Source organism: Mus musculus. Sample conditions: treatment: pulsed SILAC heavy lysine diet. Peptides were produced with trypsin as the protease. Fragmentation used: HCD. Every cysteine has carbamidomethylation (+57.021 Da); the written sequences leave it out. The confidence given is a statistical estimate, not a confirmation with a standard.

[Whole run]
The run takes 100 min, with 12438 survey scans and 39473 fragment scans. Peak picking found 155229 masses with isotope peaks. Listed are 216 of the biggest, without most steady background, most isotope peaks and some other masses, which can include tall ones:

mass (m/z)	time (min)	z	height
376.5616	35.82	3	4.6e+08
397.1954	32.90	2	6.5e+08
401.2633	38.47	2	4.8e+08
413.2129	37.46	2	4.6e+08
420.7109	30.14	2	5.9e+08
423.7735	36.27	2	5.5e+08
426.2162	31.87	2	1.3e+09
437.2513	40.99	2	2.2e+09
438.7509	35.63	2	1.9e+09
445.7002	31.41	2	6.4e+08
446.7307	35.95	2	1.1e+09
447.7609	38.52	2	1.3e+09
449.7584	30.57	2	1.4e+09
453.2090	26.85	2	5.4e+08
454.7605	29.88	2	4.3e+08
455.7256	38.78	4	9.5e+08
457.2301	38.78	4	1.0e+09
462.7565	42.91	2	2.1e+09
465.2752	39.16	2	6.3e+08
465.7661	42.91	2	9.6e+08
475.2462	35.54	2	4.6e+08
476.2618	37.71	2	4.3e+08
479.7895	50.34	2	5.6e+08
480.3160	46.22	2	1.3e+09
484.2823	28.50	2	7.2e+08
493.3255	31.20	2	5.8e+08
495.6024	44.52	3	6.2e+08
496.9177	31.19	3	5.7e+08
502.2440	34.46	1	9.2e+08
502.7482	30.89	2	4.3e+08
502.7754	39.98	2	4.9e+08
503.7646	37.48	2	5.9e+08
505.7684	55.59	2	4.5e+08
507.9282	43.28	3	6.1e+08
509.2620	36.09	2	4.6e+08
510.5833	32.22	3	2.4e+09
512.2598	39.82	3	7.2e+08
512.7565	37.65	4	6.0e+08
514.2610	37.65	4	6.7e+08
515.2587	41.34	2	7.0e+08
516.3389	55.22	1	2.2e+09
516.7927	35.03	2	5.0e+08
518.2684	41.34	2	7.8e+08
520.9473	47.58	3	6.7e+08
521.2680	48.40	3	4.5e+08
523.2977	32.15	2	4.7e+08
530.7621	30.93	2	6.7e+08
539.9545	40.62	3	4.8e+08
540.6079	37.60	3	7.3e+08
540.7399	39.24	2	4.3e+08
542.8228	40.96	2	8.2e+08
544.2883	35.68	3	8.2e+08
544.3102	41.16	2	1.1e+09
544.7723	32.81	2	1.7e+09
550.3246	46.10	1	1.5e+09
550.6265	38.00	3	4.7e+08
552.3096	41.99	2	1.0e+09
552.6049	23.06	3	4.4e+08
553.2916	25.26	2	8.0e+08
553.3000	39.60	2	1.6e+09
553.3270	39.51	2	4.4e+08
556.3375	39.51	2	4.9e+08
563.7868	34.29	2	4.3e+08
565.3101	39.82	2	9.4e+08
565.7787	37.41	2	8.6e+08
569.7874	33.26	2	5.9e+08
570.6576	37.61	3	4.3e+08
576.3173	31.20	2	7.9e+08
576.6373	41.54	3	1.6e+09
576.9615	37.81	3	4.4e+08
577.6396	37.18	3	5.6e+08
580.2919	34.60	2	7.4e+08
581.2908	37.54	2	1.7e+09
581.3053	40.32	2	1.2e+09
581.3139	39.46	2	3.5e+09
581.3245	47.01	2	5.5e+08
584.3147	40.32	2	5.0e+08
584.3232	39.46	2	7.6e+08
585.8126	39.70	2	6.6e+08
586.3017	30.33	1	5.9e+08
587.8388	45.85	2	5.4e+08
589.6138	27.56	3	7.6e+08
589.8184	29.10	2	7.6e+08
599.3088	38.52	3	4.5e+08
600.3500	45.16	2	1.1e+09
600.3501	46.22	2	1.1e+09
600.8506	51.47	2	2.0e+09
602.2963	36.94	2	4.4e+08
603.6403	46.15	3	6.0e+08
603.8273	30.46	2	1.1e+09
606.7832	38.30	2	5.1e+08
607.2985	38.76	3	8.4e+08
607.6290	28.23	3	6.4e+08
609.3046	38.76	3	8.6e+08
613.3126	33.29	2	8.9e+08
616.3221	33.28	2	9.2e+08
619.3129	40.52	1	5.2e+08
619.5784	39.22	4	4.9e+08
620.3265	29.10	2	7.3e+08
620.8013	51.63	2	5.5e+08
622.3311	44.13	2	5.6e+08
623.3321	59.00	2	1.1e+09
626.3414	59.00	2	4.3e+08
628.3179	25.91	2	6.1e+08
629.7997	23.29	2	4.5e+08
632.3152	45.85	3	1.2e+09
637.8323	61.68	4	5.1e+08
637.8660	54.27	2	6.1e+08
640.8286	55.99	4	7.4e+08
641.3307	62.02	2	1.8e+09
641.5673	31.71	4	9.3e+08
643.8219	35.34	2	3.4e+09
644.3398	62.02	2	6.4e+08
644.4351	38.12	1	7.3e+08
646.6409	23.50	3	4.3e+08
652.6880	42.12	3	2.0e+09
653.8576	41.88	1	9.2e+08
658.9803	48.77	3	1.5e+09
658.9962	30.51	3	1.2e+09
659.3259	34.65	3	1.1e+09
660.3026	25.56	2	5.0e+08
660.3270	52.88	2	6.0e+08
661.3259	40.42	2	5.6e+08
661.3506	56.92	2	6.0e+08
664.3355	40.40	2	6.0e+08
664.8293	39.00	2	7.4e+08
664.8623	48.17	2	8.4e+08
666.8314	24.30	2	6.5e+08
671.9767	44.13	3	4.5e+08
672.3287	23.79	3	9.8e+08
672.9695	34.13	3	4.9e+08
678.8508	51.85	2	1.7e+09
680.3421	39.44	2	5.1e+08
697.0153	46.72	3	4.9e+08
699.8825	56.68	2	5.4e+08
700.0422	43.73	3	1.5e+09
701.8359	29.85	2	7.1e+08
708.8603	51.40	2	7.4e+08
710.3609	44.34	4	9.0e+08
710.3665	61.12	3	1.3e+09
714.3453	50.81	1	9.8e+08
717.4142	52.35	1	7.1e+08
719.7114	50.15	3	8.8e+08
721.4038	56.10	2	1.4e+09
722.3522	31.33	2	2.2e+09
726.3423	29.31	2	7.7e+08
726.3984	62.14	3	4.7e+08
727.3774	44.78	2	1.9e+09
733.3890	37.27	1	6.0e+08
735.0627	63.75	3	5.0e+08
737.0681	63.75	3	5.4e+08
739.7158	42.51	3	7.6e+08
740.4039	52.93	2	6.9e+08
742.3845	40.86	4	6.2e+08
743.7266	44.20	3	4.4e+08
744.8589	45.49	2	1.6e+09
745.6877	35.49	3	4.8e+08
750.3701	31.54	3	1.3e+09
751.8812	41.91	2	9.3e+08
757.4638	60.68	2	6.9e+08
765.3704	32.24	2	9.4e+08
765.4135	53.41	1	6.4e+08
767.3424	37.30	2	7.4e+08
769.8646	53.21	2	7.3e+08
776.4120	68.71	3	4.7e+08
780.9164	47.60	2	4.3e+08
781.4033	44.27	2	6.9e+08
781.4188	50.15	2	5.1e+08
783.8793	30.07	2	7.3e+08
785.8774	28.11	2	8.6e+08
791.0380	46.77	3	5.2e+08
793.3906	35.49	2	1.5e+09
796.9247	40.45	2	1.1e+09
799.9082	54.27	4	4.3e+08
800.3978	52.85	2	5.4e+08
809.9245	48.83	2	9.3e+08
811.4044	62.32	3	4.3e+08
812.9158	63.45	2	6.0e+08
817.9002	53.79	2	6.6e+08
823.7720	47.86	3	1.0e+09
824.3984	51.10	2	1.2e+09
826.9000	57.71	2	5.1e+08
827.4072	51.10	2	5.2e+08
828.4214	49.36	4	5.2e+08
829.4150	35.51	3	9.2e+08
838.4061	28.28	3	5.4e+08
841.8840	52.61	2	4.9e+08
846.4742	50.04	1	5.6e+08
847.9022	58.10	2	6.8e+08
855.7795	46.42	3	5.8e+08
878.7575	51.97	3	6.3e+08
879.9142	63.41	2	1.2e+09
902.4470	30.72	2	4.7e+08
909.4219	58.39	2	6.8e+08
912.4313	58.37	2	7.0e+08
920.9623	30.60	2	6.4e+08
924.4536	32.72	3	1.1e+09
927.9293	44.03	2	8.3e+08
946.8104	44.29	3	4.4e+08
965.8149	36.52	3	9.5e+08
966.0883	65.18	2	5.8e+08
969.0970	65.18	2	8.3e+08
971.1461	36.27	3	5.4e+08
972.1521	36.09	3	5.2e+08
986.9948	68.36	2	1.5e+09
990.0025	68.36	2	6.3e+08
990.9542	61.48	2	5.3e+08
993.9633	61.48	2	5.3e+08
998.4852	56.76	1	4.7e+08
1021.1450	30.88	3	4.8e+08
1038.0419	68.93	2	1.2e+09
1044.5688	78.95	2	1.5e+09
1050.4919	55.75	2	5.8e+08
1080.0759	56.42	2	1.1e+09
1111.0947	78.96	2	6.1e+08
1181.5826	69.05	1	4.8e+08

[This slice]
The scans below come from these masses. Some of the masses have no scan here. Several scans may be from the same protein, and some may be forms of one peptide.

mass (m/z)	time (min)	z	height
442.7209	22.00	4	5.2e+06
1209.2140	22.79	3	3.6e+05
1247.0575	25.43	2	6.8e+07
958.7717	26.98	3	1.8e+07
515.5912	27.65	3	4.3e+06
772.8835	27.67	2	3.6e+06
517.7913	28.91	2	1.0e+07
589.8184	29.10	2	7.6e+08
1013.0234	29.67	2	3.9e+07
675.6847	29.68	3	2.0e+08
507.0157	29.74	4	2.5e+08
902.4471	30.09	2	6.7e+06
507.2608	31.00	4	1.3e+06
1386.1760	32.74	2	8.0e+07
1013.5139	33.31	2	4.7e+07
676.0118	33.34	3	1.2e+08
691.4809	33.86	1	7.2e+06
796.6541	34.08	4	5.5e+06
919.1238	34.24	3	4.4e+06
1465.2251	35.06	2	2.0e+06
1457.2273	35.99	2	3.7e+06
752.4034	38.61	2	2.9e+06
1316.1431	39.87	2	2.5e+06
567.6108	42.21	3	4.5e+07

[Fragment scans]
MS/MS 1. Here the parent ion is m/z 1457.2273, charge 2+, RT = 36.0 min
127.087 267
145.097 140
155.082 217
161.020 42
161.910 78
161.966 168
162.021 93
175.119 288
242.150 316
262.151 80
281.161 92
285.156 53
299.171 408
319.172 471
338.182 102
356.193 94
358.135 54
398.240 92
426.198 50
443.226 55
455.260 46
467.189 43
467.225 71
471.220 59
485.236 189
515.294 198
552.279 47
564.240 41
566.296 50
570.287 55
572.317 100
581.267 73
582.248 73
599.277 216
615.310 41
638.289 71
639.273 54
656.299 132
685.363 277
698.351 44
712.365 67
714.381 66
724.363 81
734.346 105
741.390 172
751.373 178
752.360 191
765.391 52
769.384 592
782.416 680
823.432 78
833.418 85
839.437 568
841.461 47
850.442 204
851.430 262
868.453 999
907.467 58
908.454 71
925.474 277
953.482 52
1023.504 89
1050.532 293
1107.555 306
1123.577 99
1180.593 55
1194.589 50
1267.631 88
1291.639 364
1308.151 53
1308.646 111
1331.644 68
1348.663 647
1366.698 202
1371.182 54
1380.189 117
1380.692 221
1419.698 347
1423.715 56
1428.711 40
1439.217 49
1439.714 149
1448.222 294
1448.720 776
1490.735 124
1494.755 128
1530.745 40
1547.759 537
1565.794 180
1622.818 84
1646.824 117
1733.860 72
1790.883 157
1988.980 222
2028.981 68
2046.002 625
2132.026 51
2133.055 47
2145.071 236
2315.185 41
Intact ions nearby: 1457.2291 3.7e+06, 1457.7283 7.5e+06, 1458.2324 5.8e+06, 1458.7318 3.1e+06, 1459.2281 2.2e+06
Candidates: unknown

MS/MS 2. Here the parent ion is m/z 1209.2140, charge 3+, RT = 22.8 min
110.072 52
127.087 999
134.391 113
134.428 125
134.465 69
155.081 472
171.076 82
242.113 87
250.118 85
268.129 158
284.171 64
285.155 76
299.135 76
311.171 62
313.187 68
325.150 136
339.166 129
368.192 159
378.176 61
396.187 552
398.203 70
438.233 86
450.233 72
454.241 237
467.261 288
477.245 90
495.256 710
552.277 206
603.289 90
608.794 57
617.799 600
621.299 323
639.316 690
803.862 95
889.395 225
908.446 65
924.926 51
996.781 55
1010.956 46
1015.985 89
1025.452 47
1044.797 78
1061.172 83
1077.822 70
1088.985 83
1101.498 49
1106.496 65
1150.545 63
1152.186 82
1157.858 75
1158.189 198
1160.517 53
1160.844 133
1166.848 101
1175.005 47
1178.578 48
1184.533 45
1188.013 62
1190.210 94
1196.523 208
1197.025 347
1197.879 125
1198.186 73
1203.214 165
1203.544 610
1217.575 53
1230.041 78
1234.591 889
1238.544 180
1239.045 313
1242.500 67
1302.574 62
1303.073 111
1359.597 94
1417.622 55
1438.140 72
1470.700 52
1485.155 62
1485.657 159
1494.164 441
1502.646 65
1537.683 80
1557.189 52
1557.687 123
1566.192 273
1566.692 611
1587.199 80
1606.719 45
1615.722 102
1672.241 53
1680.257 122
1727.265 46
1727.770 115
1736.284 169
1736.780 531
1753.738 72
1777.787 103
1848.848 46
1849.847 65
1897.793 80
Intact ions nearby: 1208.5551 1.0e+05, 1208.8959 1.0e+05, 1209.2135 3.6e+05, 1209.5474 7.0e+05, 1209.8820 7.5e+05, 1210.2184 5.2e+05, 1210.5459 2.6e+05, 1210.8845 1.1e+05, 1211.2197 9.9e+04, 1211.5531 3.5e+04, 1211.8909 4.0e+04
Candidates:
1) GPP(+15.99)GAVGSP(+15.99)GVNGAP(+15.99)GEAGRDGNP(+15.99)GSDGPP(+15.99)GRDGQP(+15.99)GHK (very weak)
Protein: Collagen alpha-2(I) chain (Col1a2, Q01149), if the peptide is right
Fragment assignments: 110.072 is immonium H, 127.087 is a2, 155.081 is b2, 171.076 is int. P(+15.99)G, 242.113 is int. QP(+15.99), 250.118 is b3-H2O, 268.129 is b3, 284.171 is y2, 285.155 is int. GAVG, 299.135 is int. GQP(+15.99), 325.150 is b4, 339.166 is int. PP(+15.99)GA, 368.192 is a5, 378.176 is b5-H2O, 396.187 is b5, 398.203 is int. P(+15.99)GAVG, 438.233 is int. PP(+15.99)GAV, 454.241 is y4, 467.261 is a6, 477.245 is b6-H2O, 495.256 is b6, 552.277 is b7, 608.794 is y12-H2O²⁺, 617.799 is y12²⁺, 621.299 is b8-H2O, 803.862 is y16²⁺, 889.395 is y18²⁺, 908.446 is b11, 924.926 is b21²⁺, 1088.985 is y22²⁺, 1150.545 is b14, 1157.858 is y37³⁺, 1158.189 is y37³⁺+i, 1188.013 is b27-NH3²⁺, 1190.210 is y38³⁺, 1196.523 is b27²⁺, 1197.025 is b27²⁺+i, 1203.214 is prec-H2O³⁺, 1203.544 is prec-NH3³⁺, 1217.575 is y12-NH3, 1230.041 is y25-NH3²⁺, 1234.591 is y12, 1238.544 is y25²⁺, 1239.045 is y25²⁺+i, 1302.574 is y27²⁺, 1303.073 is y27²⁺+i, 1359.597 is y28²⁺, 1485.155 is b33-H2O²⁺, 1485.657 is b33-NH3²⁺, 1494.164 is b33²⁺, 1537.683 is y32²⁺, 1557.189 is y33-H2O²⁺, 1557.687 is y33-NH3²⁺, 1566.192 is y33²⁺, 1566.692 is y33²⁺+i, 1606.719 is y16, 1615.722 is y34²⁺, 1727.265 is y37-H2O²⁺, 1727.770 is y37-NH3²⁺, 1736.284 is y37²⁺, 1736.780 is y37²⁺+i, 1777.787 is y18, 1848.848 is b21, 1849.847 is b21+i

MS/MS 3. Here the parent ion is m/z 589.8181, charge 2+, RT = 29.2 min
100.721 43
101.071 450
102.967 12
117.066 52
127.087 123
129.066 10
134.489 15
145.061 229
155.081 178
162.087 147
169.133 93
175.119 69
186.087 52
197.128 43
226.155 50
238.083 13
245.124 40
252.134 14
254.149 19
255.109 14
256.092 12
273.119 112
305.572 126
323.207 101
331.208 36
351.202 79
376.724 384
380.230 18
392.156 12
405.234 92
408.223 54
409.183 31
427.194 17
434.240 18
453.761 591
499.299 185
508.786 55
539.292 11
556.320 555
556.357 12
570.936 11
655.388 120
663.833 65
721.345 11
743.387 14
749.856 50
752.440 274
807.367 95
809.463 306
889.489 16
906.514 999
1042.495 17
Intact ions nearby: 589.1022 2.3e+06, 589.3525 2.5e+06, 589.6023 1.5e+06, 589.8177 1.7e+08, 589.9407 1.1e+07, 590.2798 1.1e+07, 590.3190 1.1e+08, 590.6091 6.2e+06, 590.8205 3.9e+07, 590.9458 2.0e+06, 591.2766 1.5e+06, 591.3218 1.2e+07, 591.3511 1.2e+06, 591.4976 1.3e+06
Candidates:
1) SGQPGPVGPAGVR (very strong)
Protein: Collagen alpha-2(I) chain (Col1a2, Q01149)
Fragment assignments: 101.071 is immonium Q, 117.066 is a2, 127.087 is int. PG-CO, 129.066 is int. AG, 145.061 is b2, 155.081 is int. PG, 169.133 is int. PV-CO, 175.119 is y1, 186.087 is int. GQ, 197.128 is int. PV, 245.124 is a3, 252.134 is int. PGP, 254.149 is int. GPV, 255.109 is b3-H2O, 256.092 is b3-NH3, 273.119 is b3, 331.208 is y3, 351.202 is int. PGPV, 376.724 is y8²⁺, 405.234 is y9²⁺, 408.223 is int. PGPVG, 409.183 is b5-H2O, 427.194 is b5, 453.761 is y10²⁺, 499.299 is y5, 539.292 is y6-NH3, 556.320 is y6, 655.388 is y7, 752.440 is y8, 809.463 is y9, 889.489 is y10-NH3, 906.514 is y10

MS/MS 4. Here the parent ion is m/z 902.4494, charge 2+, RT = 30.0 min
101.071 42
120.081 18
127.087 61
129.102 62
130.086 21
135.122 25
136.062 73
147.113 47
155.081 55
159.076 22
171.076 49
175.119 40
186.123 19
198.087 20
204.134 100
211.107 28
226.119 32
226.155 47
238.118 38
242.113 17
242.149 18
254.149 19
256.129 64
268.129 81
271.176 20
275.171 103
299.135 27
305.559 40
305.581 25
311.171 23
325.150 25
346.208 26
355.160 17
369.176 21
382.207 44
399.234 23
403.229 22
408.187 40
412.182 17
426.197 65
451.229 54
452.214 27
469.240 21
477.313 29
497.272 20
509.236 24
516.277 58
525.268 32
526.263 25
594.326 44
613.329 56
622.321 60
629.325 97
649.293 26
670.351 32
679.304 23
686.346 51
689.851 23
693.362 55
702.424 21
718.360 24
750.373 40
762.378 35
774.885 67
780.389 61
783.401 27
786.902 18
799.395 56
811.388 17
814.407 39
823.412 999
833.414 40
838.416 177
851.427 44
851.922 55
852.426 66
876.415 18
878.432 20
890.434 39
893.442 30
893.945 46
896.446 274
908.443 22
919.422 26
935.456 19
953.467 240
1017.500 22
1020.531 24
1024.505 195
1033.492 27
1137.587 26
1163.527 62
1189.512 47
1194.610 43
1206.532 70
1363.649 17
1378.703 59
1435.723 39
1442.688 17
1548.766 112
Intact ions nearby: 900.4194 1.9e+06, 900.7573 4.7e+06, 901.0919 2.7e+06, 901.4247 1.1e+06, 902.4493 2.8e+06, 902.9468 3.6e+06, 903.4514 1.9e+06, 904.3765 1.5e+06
Candidates:
1) TGPP(+15.99)GPSGIAGPP(+15.99)GP(+15.99)P(+15.99)GAAGK (weak)
2) TGPP(+15.99)GPSGIAGP(+15.99)P(+15.99)GPP(+15.99)GAAGK (very weak)
The fragments leave the site open.
Protein: Collagen alpha-2(I) chain (Col1a2, Q01149), if the peptide is right
Fragment assignments for the first candidate: 127.087 is int. GP-CO, 129.102 is y1-H2O, 130.086 is y1-NH3, 147.113 is y1, 155.081 is int. GP, 159.076 is b2, 171.076 is int. P(+15.99)G, 186.123 is y2-H2O, 204.134 is y2, 211.107 is int. PP(+15.99), 226.119 is int. AGP, 238.118 is b3-H2O, 242.113 is int. GPS, 242.149 is int. GIA, 256.129 is b3, 268.129 is int. GPP(+15.99), 275.171 is y3, 299.135 is int. GPSG, 325.150 is int. GPP(+15.99)G, 346.208 is y4, 355.160 is int. P(+15.99)GPS, 369.176 is b4, 403.229 is y5, 408.187 is b5-H2O, 412.182 is int. P(+15.99)GPSG, 426.197 is b5, 452.214 is int. PP(+15.99)GPS, 509.236 is int. PP(+15.99)GPSG, 516.277 is y6, 525.268 is int. P(+15.99)GPSGI, 629.325 is y7, 649.293 is b8-H2O, 686.346 is y8, 689.851 is y16²⁺, 718.360 is y17²⁺, 762.378 is b9-H2O, 774.885 is y18²⁺, 780.389 is b9, 799.395 is y9, 814.407 is y19-H2O²⁺, 823.412 is y19²⁺, 833.414 is b10-H2O, 851.427 is b10, 851.922 is y20²⁺, 852.426 is y20²⁺+i, 890.434 is b11-H2O, 893.442 is prec-H2O²⁺, 893.945 is prec-H2O²⁺+i, 896.446 is y10, 908.443 is b11, 953.467 is y11, 1024.505 is y12, 1137.587 is y13, 1194.610 is y14, 1378.703 is y16, 1435.723 is y17, 1548.766 is y18

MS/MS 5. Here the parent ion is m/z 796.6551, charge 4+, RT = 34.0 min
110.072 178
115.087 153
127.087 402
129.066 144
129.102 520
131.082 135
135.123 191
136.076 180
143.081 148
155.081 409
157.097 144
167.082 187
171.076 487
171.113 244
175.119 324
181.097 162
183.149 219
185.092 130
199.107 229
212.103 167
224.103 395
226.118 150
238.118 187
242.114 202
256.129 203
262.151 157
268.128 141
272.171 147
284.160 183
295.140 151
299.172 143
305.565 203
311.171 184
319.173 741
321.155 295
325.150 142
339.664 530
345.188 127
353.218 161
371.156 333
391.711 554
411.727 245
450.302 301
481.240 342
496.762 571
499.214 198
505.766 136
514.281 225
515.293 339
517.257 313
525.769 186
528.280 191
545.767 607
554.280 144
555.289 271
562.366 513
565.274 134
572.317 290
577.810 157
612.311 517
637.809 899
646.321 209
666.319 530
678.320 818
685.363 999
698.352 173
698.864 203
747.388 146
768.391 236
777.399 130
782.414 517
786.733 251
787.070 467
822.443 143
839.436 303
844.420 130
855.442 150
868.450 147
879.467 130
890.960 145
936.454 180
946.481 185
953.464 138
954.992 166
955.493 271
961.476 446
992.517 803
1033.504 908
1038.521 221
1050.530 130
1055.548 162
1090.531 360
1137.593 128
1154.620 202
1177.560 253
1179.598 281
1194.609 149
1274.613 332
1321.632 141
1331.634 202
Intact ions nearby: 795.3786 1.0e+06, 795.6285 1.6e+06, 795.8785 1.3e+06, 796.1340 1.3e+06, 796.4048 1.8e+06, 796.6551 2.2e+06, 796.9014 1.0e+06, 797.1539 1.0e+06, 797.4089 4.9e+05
Candidates:
1) GTKGPKGENGIVGPTGSVGAAGPSGPNGPP(+15.99)GPVGSR (weak)
Protein: Collagen alpha-2(I) chain (Col1a2, Q01149), if the peptide is right
Fragment assignments: 131.082 is a2, 175.119 is y1, 224.103 is int. GPS-H2O, 226.118 is int. AGP, 238.118 is int. GPT-H2O, 242.114 is int. GPS, 256.129 is int. GPT, 262.151 is y2, 268.128 is int. GPP(+15.99), 299.172 is int. VGAA, 311.171 is int. GPVG, 319.173 is y3, 325.150 is int. GPP(+15.99)G, 391.711 is y8²⁺, 515.293 is y5, 517.257 is y11-NH3²⁺, 525.769 is y11²⁺, 545.767 is y12-NH3²⁺, 554.280 is y12²⁺, 555.289 is y6-NH3, 572.317 is y6, 637.809 is y14-NH3²⁺, 646.321 is y14²⁺, 666.319 is y15-NH3²⁺, 685.363 is y7, 782.414 is y8, 839.436 is y9, 936.454 is y10-NH3, 1033.504 is y11-NH3, 1050.530 is y11, 1090.531 is y12-NH3, 1177.560 is y13-NH3, 1274.613 is y14-NH3, 1331.634 is y15-NH3

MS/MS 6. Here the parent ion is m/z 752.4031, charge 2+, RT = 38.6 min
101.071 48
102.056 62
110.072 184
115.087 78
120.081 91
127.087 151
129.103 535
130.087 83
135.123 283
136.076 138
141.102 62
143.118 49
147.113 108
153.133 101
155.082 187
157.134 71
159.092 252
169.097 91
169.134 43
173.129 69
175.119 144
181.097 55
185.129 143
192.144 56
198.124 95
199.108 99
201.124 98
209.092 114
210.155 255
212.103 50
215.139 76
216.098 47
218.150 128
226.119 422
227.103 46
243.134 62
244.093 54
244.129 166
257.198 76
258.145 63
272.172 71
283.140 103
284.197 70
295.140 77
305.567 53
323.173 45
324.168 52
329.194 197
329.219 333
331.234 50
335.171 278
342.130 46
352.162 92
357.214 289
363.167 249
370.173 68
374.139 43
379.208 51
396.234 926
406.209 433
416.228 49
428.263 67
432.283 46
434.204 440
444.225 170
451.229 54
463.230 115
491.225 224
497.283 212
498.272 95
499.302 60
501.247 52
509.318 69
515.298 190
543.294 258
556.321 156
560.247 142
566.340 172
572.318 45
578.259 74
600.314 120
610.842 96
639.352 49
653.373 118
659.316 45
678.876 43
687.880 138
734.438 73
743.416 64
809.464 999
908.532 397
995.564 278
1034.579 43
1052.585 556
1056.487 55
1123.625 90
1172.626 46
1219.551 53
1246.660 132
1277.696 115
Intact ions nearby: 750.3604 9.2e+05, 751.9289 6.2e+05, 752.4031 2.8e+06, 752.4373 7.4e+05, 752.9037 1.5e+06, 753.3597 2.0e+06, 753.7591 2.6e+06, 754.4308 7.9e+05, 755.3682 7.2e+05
Candidates:
1) EPGPAGSVGPVGAVGPR (very strong)
Protein: Collagen alpha-2(I) chain (Col1a2, Q01149)
Fragment assignments: 102.056 is a1, 175.119 is y1, 199.108 is a2, 209.092 is b2-H2O, 216.098 is int. AGS, 226.119 is int. GPA, 227.103 is b2, 244.129 is int. GSV, 272.172 is y2, 283.140 is int. GPAG, 323.173 is int. PGPA, 329.194 is y3, 363.167 is b4-H2O, 428.263 is y4, 434.204 is b5-H2O, 491.225 is b6-H2O, 499.302 is y5, 556.321 is y6, 578.259 is b7-H2O, 610.842 is y14²⁺, 639.352 is y15²⁺, 678.876 is y16-H2O²⁺, 687.880 is y16²⁺, 809.464 is y9, 908.532 is y10, 995.564 is y11, 1034.579 is y12-H2O, 1052.585 is y12, 1123.625 is y13, 1277.696 is y15

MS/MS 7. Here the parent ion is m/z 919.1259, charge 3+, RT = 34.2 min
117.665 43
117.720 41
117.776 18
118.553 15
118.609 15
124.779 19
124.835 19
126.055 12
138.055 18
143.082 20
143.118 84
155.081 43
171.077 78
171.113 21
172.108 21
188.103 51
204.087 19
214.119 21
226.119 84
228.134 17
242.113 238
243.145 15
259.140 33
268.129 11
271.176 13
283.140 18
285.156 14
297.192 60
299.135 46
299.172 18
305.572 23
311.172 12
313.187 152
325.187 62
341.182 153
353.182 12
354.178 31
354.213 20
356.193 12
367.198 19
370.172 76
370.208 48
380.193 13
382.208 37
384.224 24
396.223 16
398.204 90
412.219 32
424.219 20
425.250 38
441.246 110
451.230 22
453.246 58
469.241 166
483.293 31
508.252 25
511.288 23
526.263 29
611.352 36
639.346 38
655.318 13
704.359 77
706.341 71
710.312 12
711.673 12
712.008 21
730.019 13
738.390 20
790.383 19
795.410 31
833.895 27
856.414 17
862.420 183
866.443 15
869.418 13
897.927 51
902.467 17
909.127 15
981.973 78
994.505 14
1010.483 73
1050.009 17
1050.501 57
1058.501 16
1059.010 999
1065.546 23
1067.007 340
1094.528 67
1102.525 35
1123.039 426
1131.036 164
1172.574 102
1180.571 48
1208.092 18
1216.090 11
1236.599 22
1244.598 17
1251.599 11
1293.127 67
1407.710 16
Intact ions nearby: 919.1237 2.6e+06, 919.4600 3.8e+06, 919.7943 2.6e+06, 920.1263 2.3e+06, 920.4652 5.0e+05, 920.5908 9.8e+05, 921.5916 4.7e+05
Candidates:
1) GIP(+15.99)GAVGAPGPAGASGDRGEAGAAGPSGPAGPR (moderate)
Protein: Collagen alpha-2(I) chain (Col1a2, Q01149), if the peptide is right
Fragment assignments: 143.082 is int. AA, 143.118 is a2, 155.081 is int. PG, 171.077 is int. P(+15.99)G, 171.113 is b2, 226.119 is int. GAP, 228.134 is int. GAV, 242.113 is int. P(+15.99)GA, 283.140 is int. GAPG, 285.156 is int. GAVG, 299.135 is int. GPSG, 299.172 is int. AVGA, 313.187 is a4, 325.187 is int. VGAP, 341.182 is b4, 380.193 is int. PGPAG, 384.224 is a5, 398.204 is int. P(+15.99)GAVG, 412.219 is b5, 451.230 is int. PGPAGA, 469.241 is int. P(+15.99)GAVGA, 483.293 is a6, 511.288 is b6, 611.352 is a8, 639.346 is b8, 704.359 is y16²⁺, 738.390 is y8, 790.383 is y18²⁺, 795.410 is y9, 833.895 is y19²⁺, 862.420 is y31³⁺, 866.443 is y10, 869.418 is y20²⁺, 897.927 is y21²⁺, 981.973 is y23²⁺, 994.505 is y12, 1010.483 is y24²⁺, 1050.009 is y25-H2O²⁺, 1050.501 is y25-NH3²⁺, 1059.010 is y25²⁺, 1065.546 is y13, 1094.528 is y26²⁺, 1123.039 is y27²⁺, 1172.574 is y28²⁺, 1208.092 is y29²⁺, 1236.599 is y30²⁺, 1251.599 is y15, 1293.127 is y31²⁺, 1407.710 is y16

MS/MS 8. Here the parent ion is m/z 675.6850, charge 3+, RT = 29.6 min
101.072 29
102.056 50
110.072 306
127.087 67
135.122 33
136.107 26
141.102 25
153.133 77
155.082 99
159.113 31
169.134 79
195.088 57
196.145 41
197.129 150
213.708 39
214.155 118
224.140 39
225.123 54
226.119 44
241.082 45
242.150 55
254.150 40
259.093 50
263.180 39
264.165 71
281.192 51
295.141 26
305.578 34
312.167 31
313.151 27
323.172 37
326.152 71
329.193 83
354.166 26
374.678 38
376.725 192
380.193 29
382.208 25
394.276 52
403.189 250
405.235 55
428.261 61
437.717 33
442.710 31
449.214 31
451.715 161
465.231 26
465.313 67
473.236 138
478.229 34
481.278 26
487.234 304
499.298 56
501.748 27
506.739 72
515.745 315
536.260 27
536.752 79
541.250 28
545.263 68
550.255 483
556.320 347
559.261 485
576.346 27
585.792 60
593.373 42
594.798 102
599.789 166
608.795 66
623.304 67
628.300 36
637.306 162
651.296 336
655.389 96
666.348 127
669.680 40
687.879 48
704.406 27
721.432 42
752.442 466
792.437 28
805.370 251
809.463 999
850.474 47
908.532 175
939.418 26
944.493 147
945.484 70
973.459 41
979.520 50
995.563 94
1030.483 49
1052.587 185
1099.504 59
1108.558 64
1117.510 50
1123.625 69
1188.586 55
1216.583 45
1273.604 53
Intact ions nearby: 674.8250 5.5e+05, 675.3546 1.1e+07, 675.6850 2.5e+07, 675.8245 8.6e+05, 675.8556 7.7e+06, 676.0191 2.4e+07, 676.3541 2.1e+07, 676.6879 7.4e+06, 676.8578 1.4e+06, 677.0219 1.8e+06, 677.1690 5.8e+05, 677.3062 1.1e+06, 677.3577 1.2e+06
Against scan 6, this peptide measures about 521.24 Da heavier. The peaks in common include scan 6's y5, y6, y9, y10, y11, y12, y13 and y16²⁺.
Candidates:
1) HGNRGEPGPAGSVGPVGAVGPR (very strong)
Protein: Collagen alpha-2(I) chain (Col1a2, Q01149)
Fragment assignments: 102.056 is immonium E, 110.072 is immonium H, 127.087 is int. PG-CO, 155.082 is int. PG, 169.134 is int. PV-CO, 195.088 is b2, 197.129 is int. PV, 226.119 is int. GPA, 254.150 is int. VGP, 312.167 is y3-NH3, 313.151 is int. PAGS, 323.172 is int. PGPA, 326.152 is b6²⁺, 329.193 is y3, 374.678 is b7²⁺, 376.725 is y8²⁺, 380.193 is int. PGPAG, 403.189 is b8²⁺, 405.235 is y9²⁺, 428.261 is y4, 442.710 is b9-H2O²⁺, 451.715 is b9²⁺, 465.231 is b4, 478.229 is b10-H2O²⁺, 481.278 is int. PVGAVG, 487.234 is b10²⁺, 499.298 is y5, 506.739 is b11-H2O²⁺, 515.745 is b11²⁺, 550.255 is b12-H2O²⁺, 556.320 is y6, 559.261 is b12²⁺, 599.789 is b13-H2O²⁺, 608.795 is b13²⁺, 623.304 is a6, 628.300 is b14-H2O²⁺, 637.306 is b14²⁺, 651.296 is b6, 655.389 is y7, 669.680 is prec-H2O³⁺, 687.879 is y16²⁺, 752.442 is y8, 792.437 is y9-NH3, 805.370 is b8, 809.463 is y9, 908.532 is y10, 944.493 is y21²⁺, 973.459 is b10, 995.563 is y11, 1030.483 is b11, 1052.587 is y12, 1099.504 is b12-H2O, 1117.510 is b12, 1123.625 is y13, 1188.586 is a13, 1216.583 is b13, 1273.604 is b14

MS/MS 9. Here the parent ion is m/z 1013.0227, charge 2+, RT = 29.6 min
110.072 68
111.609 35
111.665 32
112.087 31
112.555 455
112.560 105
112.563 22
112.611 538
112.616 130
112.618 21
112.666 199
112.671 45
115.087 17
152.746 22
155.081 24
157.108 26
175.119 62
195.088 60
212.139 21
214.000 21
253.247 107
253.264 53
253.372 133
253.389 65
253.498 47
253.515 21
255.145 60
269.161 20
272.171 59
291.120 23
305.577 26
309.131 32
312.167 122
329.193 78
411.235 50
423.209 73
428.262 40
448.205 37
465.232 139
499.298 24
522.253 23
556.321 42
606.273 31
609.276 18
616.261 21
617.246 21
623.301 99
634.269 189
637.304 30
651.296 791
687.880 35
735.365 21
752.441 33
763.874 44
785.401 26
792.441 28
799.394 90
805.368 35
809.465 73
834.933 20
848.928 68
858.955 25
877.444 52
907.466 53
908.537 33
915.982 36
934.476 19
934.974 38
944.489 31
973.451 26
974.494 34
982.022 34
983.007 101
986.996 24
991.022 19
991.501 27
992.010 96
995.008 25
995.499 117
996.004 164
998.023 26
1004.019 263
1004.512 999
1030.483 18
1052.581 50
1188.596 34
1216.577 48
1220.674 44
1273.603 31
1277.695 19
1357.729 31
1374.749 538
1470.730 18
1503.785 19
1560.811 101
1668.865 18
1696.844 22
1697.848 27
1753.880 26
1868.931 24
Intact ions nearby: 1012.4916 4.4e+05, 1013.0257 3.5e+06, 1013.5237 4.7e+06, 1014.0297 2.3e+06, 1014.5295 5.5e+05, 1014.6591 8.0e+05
The same neutral mass as scan 8, in a different charge state and at about the same time. The peaks in common include that scan's y5, y6, y8, y9, y10, y12, y16²⁺ and y21²⁺.
Candidates:
1) HGNRGEPGPAGSVGPVGAVGPR (very strong)
Protein: Collagen alpha-2(I) chain (Col1a2, Q01149)
Fragment assignments: 110.072 is immonium H, 112.087 is immonium R-NH3, 155.081 is int. PG, 157.108 is y1-H2O, 175.119 is y1, 195.088 is b2, 255.145 is y2-NH3, 272.171 is y2, 291.120 is b3-H2O, 309.131 is b3, 312.167 is y3-NH3, 329.193 is y3, 411.235 is y4-NH3, 428.262 is y4, 448.205 is b4-NH3, 465.232 is b4, 499.298 is y5, 522.253 is b5, 556.321 is y6, 623.301 is a6, 634.269 is b6-NH3, 637.304 is b14²⁺, 651.296 is b6, 687.880 is y16²⁺, 735.365 is b16²⁺, 752.441 is y8, 763.874 is b17²⁺, 792.441 is y9-NH3, 799.394 is b18²⁺, 805.368 is b8, 809.465 is y9, 848.928 is b19²⁺, 858.955 is y19²⁺, 877.444 is b20²⁺, 907.466 is y20-NH3²⁺, 908.537 is y10, 915.982 is y20²⁺, 944.489 is y21²⁺, 973.451 is b10, 1004.019 is prec-H2O²⁺, 1004.512 is prec-NH3²⁺, 1030.483 is b11, 1052.581 is y12, 1216.577 is b13, 1220.674 is y14, 1273.603 is b14, 1277.695 is y15, 1357.729 is y16-NH3, 1374.749 is y16, 1503.785 is y17, 1560.811 is y18, 1668.865 is a19, 1696.844 is b19, 1697.848 is b19+i, 1753.880 is b20

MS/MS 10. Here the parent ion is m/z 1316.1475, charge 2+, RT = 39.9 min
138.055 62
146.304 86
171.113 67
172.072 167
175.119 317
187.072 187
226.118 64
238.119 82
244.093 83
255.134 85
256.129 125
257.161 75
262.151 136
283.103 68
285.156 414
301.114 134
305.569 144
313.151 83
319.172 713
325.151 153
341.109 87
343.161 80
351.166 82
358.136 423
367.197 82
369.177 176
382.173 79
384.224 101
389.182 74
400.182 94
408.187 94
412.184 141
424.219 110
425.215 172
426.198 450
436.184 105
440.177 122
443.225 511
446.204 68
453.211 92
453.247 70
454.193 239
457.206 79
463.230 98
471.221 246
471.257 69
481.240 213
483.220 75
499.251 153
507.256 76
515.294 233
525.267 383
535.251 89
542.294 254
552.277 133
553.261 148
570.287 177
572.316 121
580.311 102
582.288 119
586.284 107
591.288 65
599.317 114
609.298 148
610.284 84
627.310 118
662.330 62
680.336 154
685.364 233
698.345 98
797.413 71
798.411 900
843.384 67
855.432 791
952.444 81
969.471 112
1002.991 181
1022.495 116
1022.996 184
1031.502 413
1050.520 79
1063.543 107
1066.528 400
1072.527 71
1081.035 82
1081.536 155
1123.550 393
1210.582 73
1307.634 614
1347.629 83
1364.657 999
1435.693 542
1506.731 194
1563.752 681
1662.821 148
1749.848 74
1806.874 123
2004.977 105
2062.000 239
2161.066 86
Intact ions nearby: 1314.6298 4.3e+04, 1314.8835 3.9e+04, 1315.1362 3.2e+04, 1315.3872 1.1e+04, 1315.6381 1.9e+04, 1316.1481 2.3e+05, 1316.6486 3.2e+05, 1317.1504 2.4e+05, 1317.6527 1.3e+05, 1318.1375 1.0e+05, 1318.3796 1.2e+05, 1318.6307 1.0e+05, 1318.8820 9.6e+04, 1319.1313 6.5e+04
Candidates:
1) GENGIVGPTGSVGAAGPSGPNGP(+15.99)P(+15.99)GPVGSR (strong)
Protein: Collagen alpha-2(I) chain (Col1a2, Q01149)
Fragment assignments: 171.113 is int. GI, 172.072 is int. NG, 175.119 is y1, 187.072 is b2, 226.118 is int. AGP, 238.119 is int. GPT-H2O, 244.093 is int. EN, 256.129 is int. GPT, 262.151 is y2, 283.103 is b3-H2O, 285.156 is int. NGI, 301.114 is b3, 313.151 is int. GPTG, 319.172 is y3, 341.109 is b4-NH3, 343.161 is int. PTGS, 358.136 is b4, 367.197 is int. P(+15.99)GPV, 382.173 is int. PNGP(+15.99), 384.224 is int. NGIV, 424.219 is int. P(+15.99)GPVG, 443.225 is a5, 453.211 is b5-H2O, 454.193 is b5-NH3, 471.221 is b5, 499.251 is int. PTGSVG, 515.294 is y5, 542.294 is a6, 552.277 is b6-H2O, 553.261 is b6-NH3, 570.287 is b6, 572.316 is y6, 599.317 is a7, 609.298 is b7-H2O, 610.284 is b7-NH3, 627.310 is b7, 685.364 is y7, 798.411 is y8, 855.432 is y9, 952.444 is b11-NH3, 969.471 is b11, 1002.991 is y23²⁺, 1022.495 is y24-H2O²⁺, 1022.996 is y24-NH3²⁺, 1031.502 is y24²⁺, 1050.520 is b12-H2O, 1066.528 is y11, 1072.527 is y25-NH3²⁺, 1081.035 is y25²⁺, 1081.536 is y25²⁺+i, 1123.550 is y12, 1210.582 is y13, 1307.634 is y14, 1347.629 is y15-NH3, 1364.657 is y15, 1435.693 is y16, 1506.731 is y17, 1563.752 is y18, 1662.821 is b20, 1749.848 is y20, 1806.874 is y21, 2004.977 is y23, 2062.000 is y24, 2161.066 is y25

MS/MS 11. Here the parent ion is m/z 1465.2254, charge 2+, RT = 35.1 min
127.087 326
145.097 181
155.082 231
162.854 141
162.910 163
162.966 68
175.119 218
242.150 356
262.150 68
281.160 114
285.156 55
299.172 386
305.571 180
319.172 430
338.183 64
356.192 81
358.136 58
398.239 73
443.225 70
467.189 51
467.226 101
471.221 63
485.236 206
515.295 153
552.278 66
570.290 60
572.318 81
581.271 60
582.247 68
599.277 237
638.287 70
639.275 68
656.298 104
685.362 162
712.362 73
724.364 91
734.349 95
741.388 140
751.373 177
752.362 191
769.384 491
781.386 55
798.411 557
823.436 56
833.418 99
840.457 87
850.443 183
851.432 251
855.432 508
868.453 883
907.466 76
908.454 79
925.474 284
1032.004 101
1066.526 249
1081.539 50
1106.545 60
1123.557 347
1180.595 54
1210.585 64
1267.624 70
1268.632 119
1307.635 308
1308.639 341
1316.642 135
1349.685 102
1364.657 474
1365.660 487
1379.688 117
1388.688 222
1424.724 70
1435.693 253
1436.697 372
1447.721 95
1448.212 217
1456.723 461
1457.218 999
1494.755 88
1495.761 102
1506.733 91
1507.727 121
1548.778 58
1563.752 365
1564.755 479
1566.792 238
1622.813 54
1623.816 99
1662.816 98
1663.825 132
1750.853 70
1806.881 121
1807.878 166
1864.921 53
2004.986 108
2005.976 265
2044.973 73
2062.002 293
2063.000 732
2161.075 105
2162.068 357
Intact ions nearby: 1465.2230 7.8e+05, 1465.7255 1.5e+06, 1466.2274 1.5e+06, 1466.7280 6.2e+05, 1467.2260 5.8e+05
Candidates: unknown

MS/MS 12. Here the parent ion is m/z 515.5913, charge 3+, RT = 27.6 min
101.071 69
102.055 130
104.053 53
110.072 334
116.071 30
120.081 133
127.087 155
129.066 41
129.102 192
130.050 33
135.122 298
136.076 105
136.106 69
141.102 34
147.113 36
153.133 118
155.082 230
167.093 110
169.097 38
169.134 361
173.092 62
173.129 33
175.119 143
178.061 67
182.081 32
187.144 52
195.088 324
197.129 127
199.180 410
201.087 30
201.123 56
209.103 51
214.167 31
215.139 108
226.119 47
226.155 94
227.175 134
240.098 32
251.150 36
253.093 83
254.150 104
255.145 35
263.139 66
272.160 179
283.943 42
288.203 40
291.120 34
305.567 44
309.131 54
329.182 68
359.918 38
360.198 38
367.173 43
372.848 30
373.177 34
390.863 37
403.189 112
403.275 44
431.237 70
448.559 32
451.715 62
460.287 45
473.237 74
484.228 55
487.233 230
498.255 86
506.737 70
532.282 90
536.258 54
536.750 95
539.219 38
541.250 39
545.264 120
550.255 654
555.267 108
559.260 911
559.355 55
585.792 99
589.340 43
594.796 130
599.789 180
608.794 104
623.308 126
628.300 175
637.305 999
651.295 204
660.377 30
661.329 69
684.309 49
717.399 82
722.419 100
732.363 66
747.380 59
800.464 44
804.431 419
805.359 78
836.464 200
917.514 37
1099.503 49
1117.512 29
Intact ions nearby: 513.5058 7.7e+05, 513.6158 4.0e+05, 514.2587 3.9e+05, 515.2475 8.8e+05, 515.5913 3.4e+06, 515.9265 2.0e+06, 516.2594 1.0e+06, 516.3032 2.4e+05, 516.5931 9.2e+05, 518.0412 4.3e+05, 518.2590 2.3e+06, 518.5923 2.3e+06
Relative to scan 9, this peptide measures about 480.28 Da lighter. Shared peaks include that scan's b2, b3, b6 and b14²⁺. Shifted by that mass, divided by the ion's charge: that scan's b18²⁺ to 559.260 (b12²⁺ here), b19²⁺ to 608.794 (b13²⁺ here), y8 to 272.160 (y3 here), y9 to 329.182 (y4 here).
Candidates:
1) HGNRGEPGPAGSVGPVG (very strong)
Protein: Collagen alpha-2(I) chain (Col1a2, Q01149)
Fragment assignments: 101.071 is int. AG-CO, 102.055 is immonium E, 110.072 is immonium H, 127.087 is int. PG-CO, 129.066 is int. AG, 141.102 is int. PA-CO, 155.082 is int. PG, 167.093 is a2, 169.097 is int. PA, 169.134 is int. PV-CO, 195.088 is b2, 197.129 is int. PV, 226.119 is int. GPA, 254.150 is y3-H2O, 272.160 is y3, 291.120 is b3-H2O, 309.131 is b3, 329.182 is y4, 403.189 is b8²⁺, 451.715 is b9²⁺, 487.233 is b10²⁺, 506.737 is b11-H2O²⁺, 550.255 is b12-H2O²⁺, 559.260 is b12²⁺, 599.789 is b13-H2O²⁺, 608.794 is b13²⁺, 628.300 is b14-H2O²⁺, 637.305 is b14²⁺, 651.295 is b6, 1099.503 is b12-H2O, 1117.512 is b12

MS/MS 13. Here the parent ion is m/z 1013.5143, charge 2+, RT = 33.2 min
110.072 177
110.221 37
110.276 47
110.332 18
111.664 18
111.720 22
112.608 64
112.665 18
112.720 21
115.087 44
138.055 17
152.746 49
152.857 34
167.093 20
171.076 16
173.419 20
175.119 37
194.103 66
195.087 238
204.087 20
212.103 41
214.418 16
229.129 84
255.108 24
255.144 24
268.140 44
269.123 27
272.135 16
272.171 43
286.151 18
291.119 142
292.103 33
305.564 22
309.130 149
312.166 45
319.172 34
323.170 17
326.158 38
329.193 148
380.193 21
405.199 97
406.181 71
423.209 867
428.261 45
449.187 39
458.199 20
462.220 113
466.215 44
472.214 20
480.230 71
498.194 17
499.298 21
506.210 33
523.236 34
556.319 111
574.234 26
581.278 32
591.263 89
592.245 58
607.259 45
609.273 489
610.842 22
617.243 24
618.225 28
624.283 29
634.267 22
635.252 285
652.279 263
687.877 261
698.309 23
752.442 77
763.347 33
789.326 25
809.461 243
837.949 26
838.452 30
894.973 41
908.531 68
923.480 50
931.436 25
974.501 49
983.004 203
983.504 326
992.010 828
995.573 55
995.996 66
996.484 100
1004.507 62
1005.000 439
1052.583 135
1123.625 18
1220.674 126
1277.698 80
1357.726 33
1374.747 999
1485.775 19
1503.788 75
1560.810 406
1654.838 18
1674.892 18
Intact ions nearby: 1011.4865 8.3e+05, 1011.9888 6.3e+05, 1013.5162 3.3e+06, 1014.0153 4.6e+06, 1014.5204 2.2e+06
Compared with scan 8, this peptide measures about 0.98 Da heavier. Recurring here: scan 8's y5, y6, y8, y9, y10, y12, y13 and y16²⁺. Moved by the same mass: that scan's b4 to 466.215, b6 to 652.279.
Candidates:
1) HGNR(+0.98)GEPGPAGSVGPVGAVGPR (strong)
Protein: Collagen alpha-2(I) chain (Col1a2, Q01149)
Fragment assignments: 110.072 is immonium H, 167.093 is a2, 175.119 is y1, 195.087 is b2, 255.144 is y2-NH3, 272.135 is int. NR(+0.98), 272.171 is y2, 291.119 is b3-H2O, 292.103 is b3-NH3, 309.130 is b3, 312.166 is y3-NH3, 323.170 is int. PGPA, 329.193 is y3, 380.193 is int. PGPAG, 428.261 is y4, 449.187 is b4-NH3, 458.199 is int. NR(+0.98)GE, 466.215 is b4, 499.298 is y5, 506.210 is b5-NH3, 523.236 is b5, 556.319 is y6, 610.842 is y14²⁺, 624.283 is a6, 634.267 is b6-H2O, 635.252 is b6-NH3, 652.279 is b6, 687.877 is y16²⁺, 752.442 is y8, 789.326 is b8-NH3, 809.461 is y9, 908.531 is y10, 1004.507 is prec-H2O²⁺, 1005.000 is prec-NH3²⁺, 1052.583 is y12, 1123.625 is y13, 1220.674 is y14, 1277.698 is y15, 1357.726 is y16-NH3, 1374.747 is y16, 1485.775 is y17-H2O, 1503.788 is y17, 1560.810 is y18

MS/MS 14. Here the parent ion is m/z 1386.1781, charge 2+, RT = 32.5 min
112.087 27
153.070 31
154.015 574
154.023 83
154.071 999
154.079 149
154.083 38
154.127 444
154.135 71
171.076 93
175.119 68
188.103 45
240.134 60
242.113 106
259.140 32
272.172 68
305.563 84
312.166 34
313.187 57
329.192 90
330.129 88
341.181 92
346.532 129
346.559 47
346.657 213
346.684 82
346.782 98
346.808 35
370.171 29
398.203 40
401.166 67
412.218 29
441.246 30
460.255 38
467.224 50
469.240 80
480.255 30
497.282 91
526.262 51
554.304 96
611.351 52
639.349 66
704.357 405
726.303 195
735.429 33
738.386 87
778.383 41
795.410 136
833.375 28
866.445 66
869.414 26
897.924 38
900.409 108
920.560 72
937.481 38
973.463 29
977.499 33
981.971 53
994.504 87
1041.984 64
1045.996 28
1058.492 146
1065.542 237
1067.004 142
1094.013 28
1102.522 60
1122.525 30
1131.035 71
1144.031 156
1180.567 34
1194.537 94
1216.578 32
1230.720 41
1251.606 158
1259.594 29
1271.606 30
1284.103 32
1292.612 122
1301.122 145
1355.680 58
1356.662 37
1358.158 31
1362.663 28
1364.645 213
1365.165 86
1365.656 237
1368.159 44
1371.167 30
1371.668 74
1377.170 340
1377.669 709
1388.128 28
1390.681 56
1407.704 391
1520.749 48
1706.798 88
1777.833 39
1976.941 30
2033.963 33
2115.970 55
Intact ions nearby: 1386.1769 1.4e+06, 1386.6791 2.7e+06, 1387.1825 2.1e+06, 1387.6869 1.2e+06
Candidates:
1) GIP(+15.99)GAVGAP(+15.99)GPAGASGDRGEAGAAGPSGPAGPR (moderate)
Protein: Collagen alpha-2(I) chain (Col1a2, Q01149), if the peptide is right
Fragment assignments: 112.087 is immonium R-NH3, 171.076 is int. P(+15.99)G, 175.119 is y1, 242.113 is int. P(+15.99)GA, 272.172 is y2, 312.166 is y3-NH3, 313.187 is a4, 329.192 is y3, 341.181 is b4, 398.203 is int. P(+15.99)GAVG, 412.218 is b5, 467.224 is int. P(+15.99)GPAGA, 469.240 is int. P(+15.99)GAVGA, 480.255 is y5-NH3, 497.282 is y5, 554.304 is y6, 611.351 is a8, 639.349 is b8, 704.357 is y16²⁺, 738.386 is y8, 778.383 is y9-NH3, 795.410 is y9, 866.445 is y10, 869.414 is y20²⁺, 897.924 is y21²⁺, 937.481 is y11, 973.463 is y23-NH3²⁺, 977.499 is b12, 981.971 is y23²⁺, 994.504 is y12, 1058.492 is y25-NH3²⁺, 1065.542 is y13, 1067.004 is y25²⁺, 1094.013 is y26-NH3²⁺, 1102.522 is y26²⁺, 1122.525 is y27-NH3²⁺, 1131.035 is y27²⁺, 1180.567 is y28²⁺, 1251.606 is y15, 1292.612 is y31-NH3²⁺, 1301.122 is y31²⁺, 1364.645 is b17, 1365.656 is b17+i, 1377.170 is prec-H2O²⁺, 1377.669 is prec-NH3²⁺, 1390.681 is y16-NH3, 1407.704 is y16, 1520.749 is b18, 1706.798 is b20, 1777.833 is b21, 1976.941 is b24, 2033.963 is b25, 2115.970 is y25-NH3

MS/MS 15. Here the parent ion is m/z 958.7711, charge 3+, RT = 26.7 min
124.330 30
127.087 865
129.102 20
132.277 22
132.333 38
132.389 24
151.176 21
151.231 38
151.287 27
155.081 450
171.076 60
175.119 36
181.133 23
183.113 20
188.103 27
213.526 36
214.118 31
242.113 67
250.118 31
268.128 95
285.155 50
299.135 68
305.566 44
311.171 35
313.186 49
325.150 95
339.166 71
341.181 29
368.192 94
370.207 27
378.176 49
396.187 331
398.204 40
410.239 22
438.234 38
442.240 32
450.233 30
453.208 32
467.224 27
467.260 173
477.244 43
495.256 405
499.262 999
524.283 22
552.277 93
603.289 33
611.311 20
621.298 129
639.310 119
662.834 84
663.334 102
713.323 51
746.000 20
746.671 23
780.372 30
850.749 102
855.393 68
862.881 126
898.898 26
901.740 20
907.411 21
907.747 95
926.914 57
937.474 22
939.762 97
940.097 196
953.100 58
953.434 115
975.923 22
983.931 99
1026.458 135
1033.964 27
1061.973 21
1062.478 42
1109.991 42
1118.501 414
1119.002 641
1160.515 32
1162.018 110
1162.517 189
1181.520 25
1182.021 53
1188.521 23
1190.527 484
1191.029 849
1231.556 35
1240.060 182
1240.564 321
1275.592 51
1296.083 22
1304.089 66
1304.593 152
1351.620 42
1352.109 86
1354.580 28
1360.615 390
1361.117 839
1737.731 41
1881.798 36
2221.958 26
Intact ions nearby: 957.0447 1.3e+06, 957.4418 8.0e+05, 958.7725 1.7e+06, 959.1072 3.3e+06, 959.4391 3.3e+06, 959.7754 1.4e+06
Candidates:
1) GPP(+15.99)GAVGSP(+15.99)GVNGAP(+15.99)GEAGRDGNPGSDGPP(+15.99)GR (moderate)
Protein: Collagen alpha-2(I) chain (Col1a2, Q01149), if the peptide is right
Fragment assignments: 127.087 is a2, 155.081 is b2, 171.076 is int. P(+15.99)G, 175.119 is y1, 214.118 is int. VN, 242.113 is int. P(+15.99)GA, 250.118 is b3-H2O, 268.128 is b3, 285.155 is int. GAVG, 299.135 is y6-NH3²⁺, 325.150 is b4, 339.166 is int. PP(+15.99)GA, 341.181 is int. P(+15.99)GAV, 368.192 is a5, 378.176 is b5-H2O, 396.187 is b5, 398.204 is int. P(+15.99)GAVG, 438.234 is int. PP(+15.99)GAV, 442.240 is y4, 467.260 is a6, 477.244 is b6-H2O, 495.256 is b6, 499.262 is y5, 524.283 is a7, 552.277 is b7, 611.311 is a8, 621.298 is b8-H2O, 639.310 is b8, 713.323 is y15²⁺, 855.393 is y9, 862.881 is y18²⁺, 907.411 is y30³⁺, 926.914 is y20²⁺, 939.762 is y31³⁺, 940.097 is y31³⁺+i, 953.100 is prec-NH3³⁺, 953.434 is b22²⁺, 983.931 is y21²⁺, 1026.458 is y11, 1061.973 is y23²⁺, 1062.478 is b13-NH3, 1109.991 is y24-NH3²⁺, 1118.501 is y24²⁺, 1119.002 is y24²⁺+i, 1162.018 is y25²⁺, 1162.517 is y25²⁺+i, 1181.520 is y26-H2O²⁺, 1182.021 is y26-NH3²⁺, 1188.521 is b27²⁺, 1190.527 is y26²⁺, 1191.029 is y26²⁺+i, 1231.556 is y27-NH3²⁺, 1240.060 is y27²⁺, 1240.564 is y27²⁺+i, 1304.089 is y29²⁺, 1304.593 is y29²⁺+i, 1351.620 is y30-H2O²⁺, 1352.109 is y30-NH3²⁺, 1360.615 is y30²⁺, 1361.117 is y30²⁺+i

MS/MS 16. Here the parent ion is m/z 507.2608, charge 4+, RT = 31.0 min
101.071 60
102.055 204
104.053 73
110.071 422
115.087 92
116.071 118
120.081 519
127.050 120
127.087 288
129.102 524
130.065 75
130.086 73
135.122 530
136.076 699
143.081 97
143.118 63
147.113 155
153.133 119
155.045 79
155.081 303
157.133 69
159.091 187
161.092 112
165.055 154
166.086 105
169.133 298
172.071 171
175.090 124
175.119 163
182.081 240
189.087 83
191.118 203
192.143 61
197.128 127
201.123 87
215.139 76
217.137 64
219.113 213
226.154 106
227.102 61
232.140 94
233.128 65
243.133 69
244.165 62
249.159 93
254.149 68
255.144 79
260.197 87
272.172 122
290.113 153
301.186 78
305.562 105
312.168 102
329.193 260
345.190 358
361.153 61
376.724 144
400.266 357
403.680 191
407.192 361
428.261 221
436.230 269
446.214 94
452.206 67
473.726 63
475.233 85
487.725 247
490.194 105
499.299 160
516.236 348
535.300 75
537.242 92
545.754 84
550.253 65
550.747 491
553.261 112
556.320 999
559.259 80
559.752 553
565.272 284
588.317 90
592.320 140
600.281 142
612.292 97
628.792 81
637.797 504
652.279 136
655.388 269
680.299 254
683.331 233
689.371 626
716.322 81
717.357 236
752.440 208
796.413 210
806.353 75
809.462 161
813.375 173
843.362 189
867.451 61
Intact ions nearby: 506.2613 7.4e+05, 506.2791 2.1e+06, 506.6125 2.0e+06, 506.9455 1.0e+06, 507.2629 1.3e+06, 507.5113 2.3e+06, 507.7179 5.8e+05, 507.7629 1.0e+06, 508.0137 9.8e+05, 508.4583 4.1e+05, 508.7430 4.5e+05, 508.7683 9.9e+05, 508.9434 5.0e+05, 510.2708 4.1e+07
Same neutral mass as scan 13, at another charge, but 2 min earlier. A modification may sit on another residue here, which would move the fragments between the two sites. Recurring here: scan 13's y1, y2, y3, y4, y5, y6, y8 and y9.
Candidates:
1) HGN(+0.98)RGEPGPAGSVGPVGAVGPR (strong)
Protein: Collagen alpha-2(I) chain (Col1a2, Q01149)
Fragment assignments: 102.055 is immonium E, 110.071 is immonium H, 175.119 is y1, 254.149 is int. VGP, 255.144 is y2-NH3, 272.172 is y2, 312.168 is y3-NH3, 329.193 is y3, 376.724 is y8²⁺, 403.680 is b8²⁺, 428.261 is y4, 452.206 is b9²⁺, 487.725 is b10²⁺, 499.299 is y5, 516.236 is b11²⁺, 550.747 is b12-H2O²⁺, 556.320 is y6, 559.752 is b12²⁺, 600.281 is b13-H2O²⁺, 628.792 is b14-H2O²⁺, 637.797 is b14²⁺, 652.279 is b6, 655.388 is y7, 752.440 is y8, 806.353 is b8, 809.462 is y9

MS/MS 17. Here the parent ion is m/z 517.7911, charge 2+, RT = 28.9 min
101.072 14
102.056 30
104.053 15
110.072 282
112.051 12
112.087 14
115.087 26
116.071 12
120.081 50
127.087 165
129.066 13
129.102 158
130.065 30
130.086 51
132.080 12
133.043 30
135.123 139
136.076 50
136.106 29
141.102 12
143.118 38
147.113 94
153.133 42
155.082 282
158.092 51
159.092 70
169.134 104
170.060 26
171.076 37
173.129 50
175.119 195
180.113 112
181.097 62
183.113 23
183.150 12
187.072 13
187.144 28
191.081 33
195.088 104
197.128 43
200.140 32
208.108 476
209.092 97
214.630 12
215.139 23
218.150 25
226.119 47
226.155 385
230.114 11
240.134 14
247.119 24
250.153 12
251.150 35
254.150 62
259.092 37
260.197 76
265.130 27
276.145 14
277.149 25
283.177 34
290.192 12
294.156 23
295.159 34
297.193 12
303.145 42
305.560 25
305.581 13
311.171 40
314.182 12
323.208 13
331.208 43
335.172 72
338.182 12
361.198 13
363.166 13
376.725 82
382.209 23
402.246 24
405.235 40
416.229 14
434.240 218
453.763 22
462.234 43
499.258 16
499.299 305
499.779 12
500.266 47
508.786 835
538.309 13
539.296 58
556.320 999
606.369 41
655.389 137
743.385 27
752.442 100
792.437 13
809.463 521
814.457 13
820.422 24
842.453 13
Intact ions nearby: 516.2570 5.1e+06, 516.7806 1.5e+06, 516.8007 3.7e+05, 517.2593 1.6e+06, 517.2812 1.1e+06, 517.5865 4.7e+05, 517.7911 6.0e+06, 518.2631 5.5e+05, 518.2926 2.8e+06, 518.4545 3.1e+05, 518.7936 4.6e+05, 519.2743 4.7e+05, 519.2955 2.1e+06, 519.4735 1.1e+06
Relative to scan 3, this peptide measures about 144.05 Da lighter. Shared peaks include scan 3's y5, y6, y7, y8, y8²⁺, y9, y9²⁺ and y10²⁺.
Candidates:
1) QPGPVGPAGVR (very strong)
Protein: Collagen alpha-2(I) chain (Col1a2, Q01149)
Fragment assignments: 101.072 is a1, 112.087 is immonium R-NH3, 127.087 is int. PG-CO, 129.066 is int. AG, 155.082 is int. PG, 158.092 is y1-NH3, 169.134 is int. PV-CO, 175.119 is y1, 197.128 is int. PV, 208.108 is b2-H2O, 209.092 is b2-NH3, 226.119 is b2, 250.153 is y5²⁺, 254.150 is int. GPV, 265.130 is b3-H2O, 311.171 is int. GPVG, 314.182 is y3-NH3, 331.208 is y3, 363.166 is b4-NH3, 376.725 is y8²⁺, 402.246 is y4, 405.235 is y9²⁺, 453.763 is y10²⁺, 462.234 is b5-NH3, 499.299 is y5, 508.786 is prec-H2O²⁺, 539.296 is y6-NH3, 556.320 is y6, 655.389 is y7, 743.385 is b9-H2O, 752.442 is y8, 792.437 is y9-NH3, 809.463 is y9, 842.453 is b10-H2O

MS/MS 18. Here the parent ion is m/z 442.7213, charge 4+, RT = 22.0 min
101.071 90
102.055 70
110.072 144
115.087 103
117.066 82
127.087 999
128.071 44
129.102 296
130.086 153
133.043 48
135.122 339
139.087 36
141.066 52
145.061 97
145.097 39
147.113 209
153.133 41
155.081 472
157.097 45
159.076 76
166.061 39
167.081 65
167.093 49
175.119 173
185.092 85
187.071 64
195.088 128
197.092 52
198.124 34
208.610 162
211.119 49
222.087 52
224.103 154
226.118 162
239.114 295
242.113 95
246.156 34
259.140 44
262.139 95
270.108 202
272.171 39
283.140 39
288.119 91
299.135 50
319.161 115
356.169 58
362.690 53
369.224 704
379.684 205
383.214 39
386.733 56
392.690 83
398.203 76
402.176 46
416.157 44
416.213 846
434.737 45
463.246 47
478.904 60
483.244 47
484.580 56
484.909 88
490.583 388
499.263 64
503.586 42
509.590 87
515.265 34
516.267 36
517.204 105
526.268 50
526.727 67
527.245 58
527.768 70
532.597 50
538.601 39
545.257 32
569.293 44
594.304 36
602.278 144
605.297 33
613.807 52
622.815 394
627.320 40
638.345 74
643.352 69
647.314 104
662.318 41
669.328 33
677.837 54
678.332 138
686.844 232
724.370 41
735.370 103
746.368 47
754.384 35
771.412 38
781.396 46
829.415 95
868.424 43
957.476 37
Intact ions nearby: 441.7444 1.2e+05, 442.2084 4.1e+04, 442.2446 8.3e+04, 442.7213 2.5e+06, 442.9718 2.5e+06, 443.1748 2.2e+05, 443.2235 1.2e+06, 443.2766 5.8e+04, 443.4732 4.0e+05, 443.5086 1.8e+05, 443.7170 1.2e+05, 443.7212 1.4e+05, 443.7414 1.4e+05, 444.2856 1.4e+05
Candidates: not identified

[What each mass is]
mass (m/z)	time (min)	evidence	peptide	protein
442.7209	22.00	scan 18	not assigned	-
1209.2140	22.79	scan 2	GPP(+15.99)GAVGSP(+15.99)GVNGAP(+15.99)GEAGRDGNP(+15.99)GSDGPP(+15.99)GRDGQP(+15.99)GHK (only a guess)	Col1a2, if the peptide is right
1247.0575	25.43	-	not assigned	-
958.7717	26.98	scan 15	GPP(+15.99)GAVGSP(+15.99)GVNGAP(+15.99)GEAGRDGNPGSDGPP(+15.99)GR (uncertain)	Col1a2, if the peptide is right
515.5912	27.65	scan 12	HGNRGEPGPAGSVGPVG	Col1a2
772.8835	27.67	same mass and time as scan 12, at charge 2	HGNRGEPGPAGSVGPVG	Col1a2
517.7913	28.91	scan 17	QPGPVGPAGVR	Col1a2
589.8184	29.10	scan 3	SGQPGPVGPAGVR	Col1a2
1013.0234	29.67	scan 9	HGNRGEPGPAGSVGPVGAVGPR	Col1a2
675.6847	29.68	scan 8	HGNRGEPGPAGSVGPVGAVGPR	Col1a2
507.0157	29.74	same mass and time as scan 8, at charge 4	HGNRGEPGPAGSVGPVGAVGPR	Col1a2
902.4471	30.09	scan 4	TGPP(+15.99)GPSGIAGPP(+15.99)GP(+15.99)P(+15.99)GAAGK (uncertain)	Col1a2, if the peptide is right
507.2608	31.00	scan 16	HGN(+0.98)RGEPGPAGSVGPVGAVGPR	Col1a2
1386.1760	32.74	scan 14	GIP(+15.99)GAVGAP(+15.99)GPAGASGDRGEAGAAGPSGPAGPR (uncertain)	Col1a2, if the peptide is right
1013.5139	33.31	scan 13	HGNR(+0.98)GEPGPAGSVGPVGAVGPR	Col1a2
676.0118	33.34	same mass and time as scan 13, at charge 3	HGNR(+0.98)GEPGPAGSVGPVGAVGPR	Col1a2
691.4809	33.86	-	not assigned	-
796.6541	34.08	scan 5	GTKGPKGENGIVGPTGSVGAAGPSGPNGPP(+15.99)GPVGSR (only a guess)	Col1a2, if the peptide is right
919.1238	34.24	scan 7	GIP(+15.99)GAVGAPGPAGASGDRGEAGAAGPSGPAGPR (uncertain)	Col1a2, if the peptide is right
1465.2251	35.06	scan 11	not assigned	-
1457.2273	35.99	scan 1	not assigned	-
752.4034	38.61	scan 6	EPGPAGSVGPVGAVGPR	Col1a2
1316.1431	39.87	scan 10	GENGIVGPTGSVGAAGPSGPNGP(+15.99)P(+15.99)GPVGSR	Col1a2
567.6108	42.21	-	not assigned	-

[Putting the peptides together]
- Scans 3, 6, 8, 9, 10, 12, 13, 16 and 17: 6 peptides of Collagen alpha-2(I) chain (Col1a2, Q01149). These scans cover residues 754-783, 981-1002 and 1074-1086 of its 1372 residues. Scans 2, 4, 5, 7, 14 and 15 may belong here too.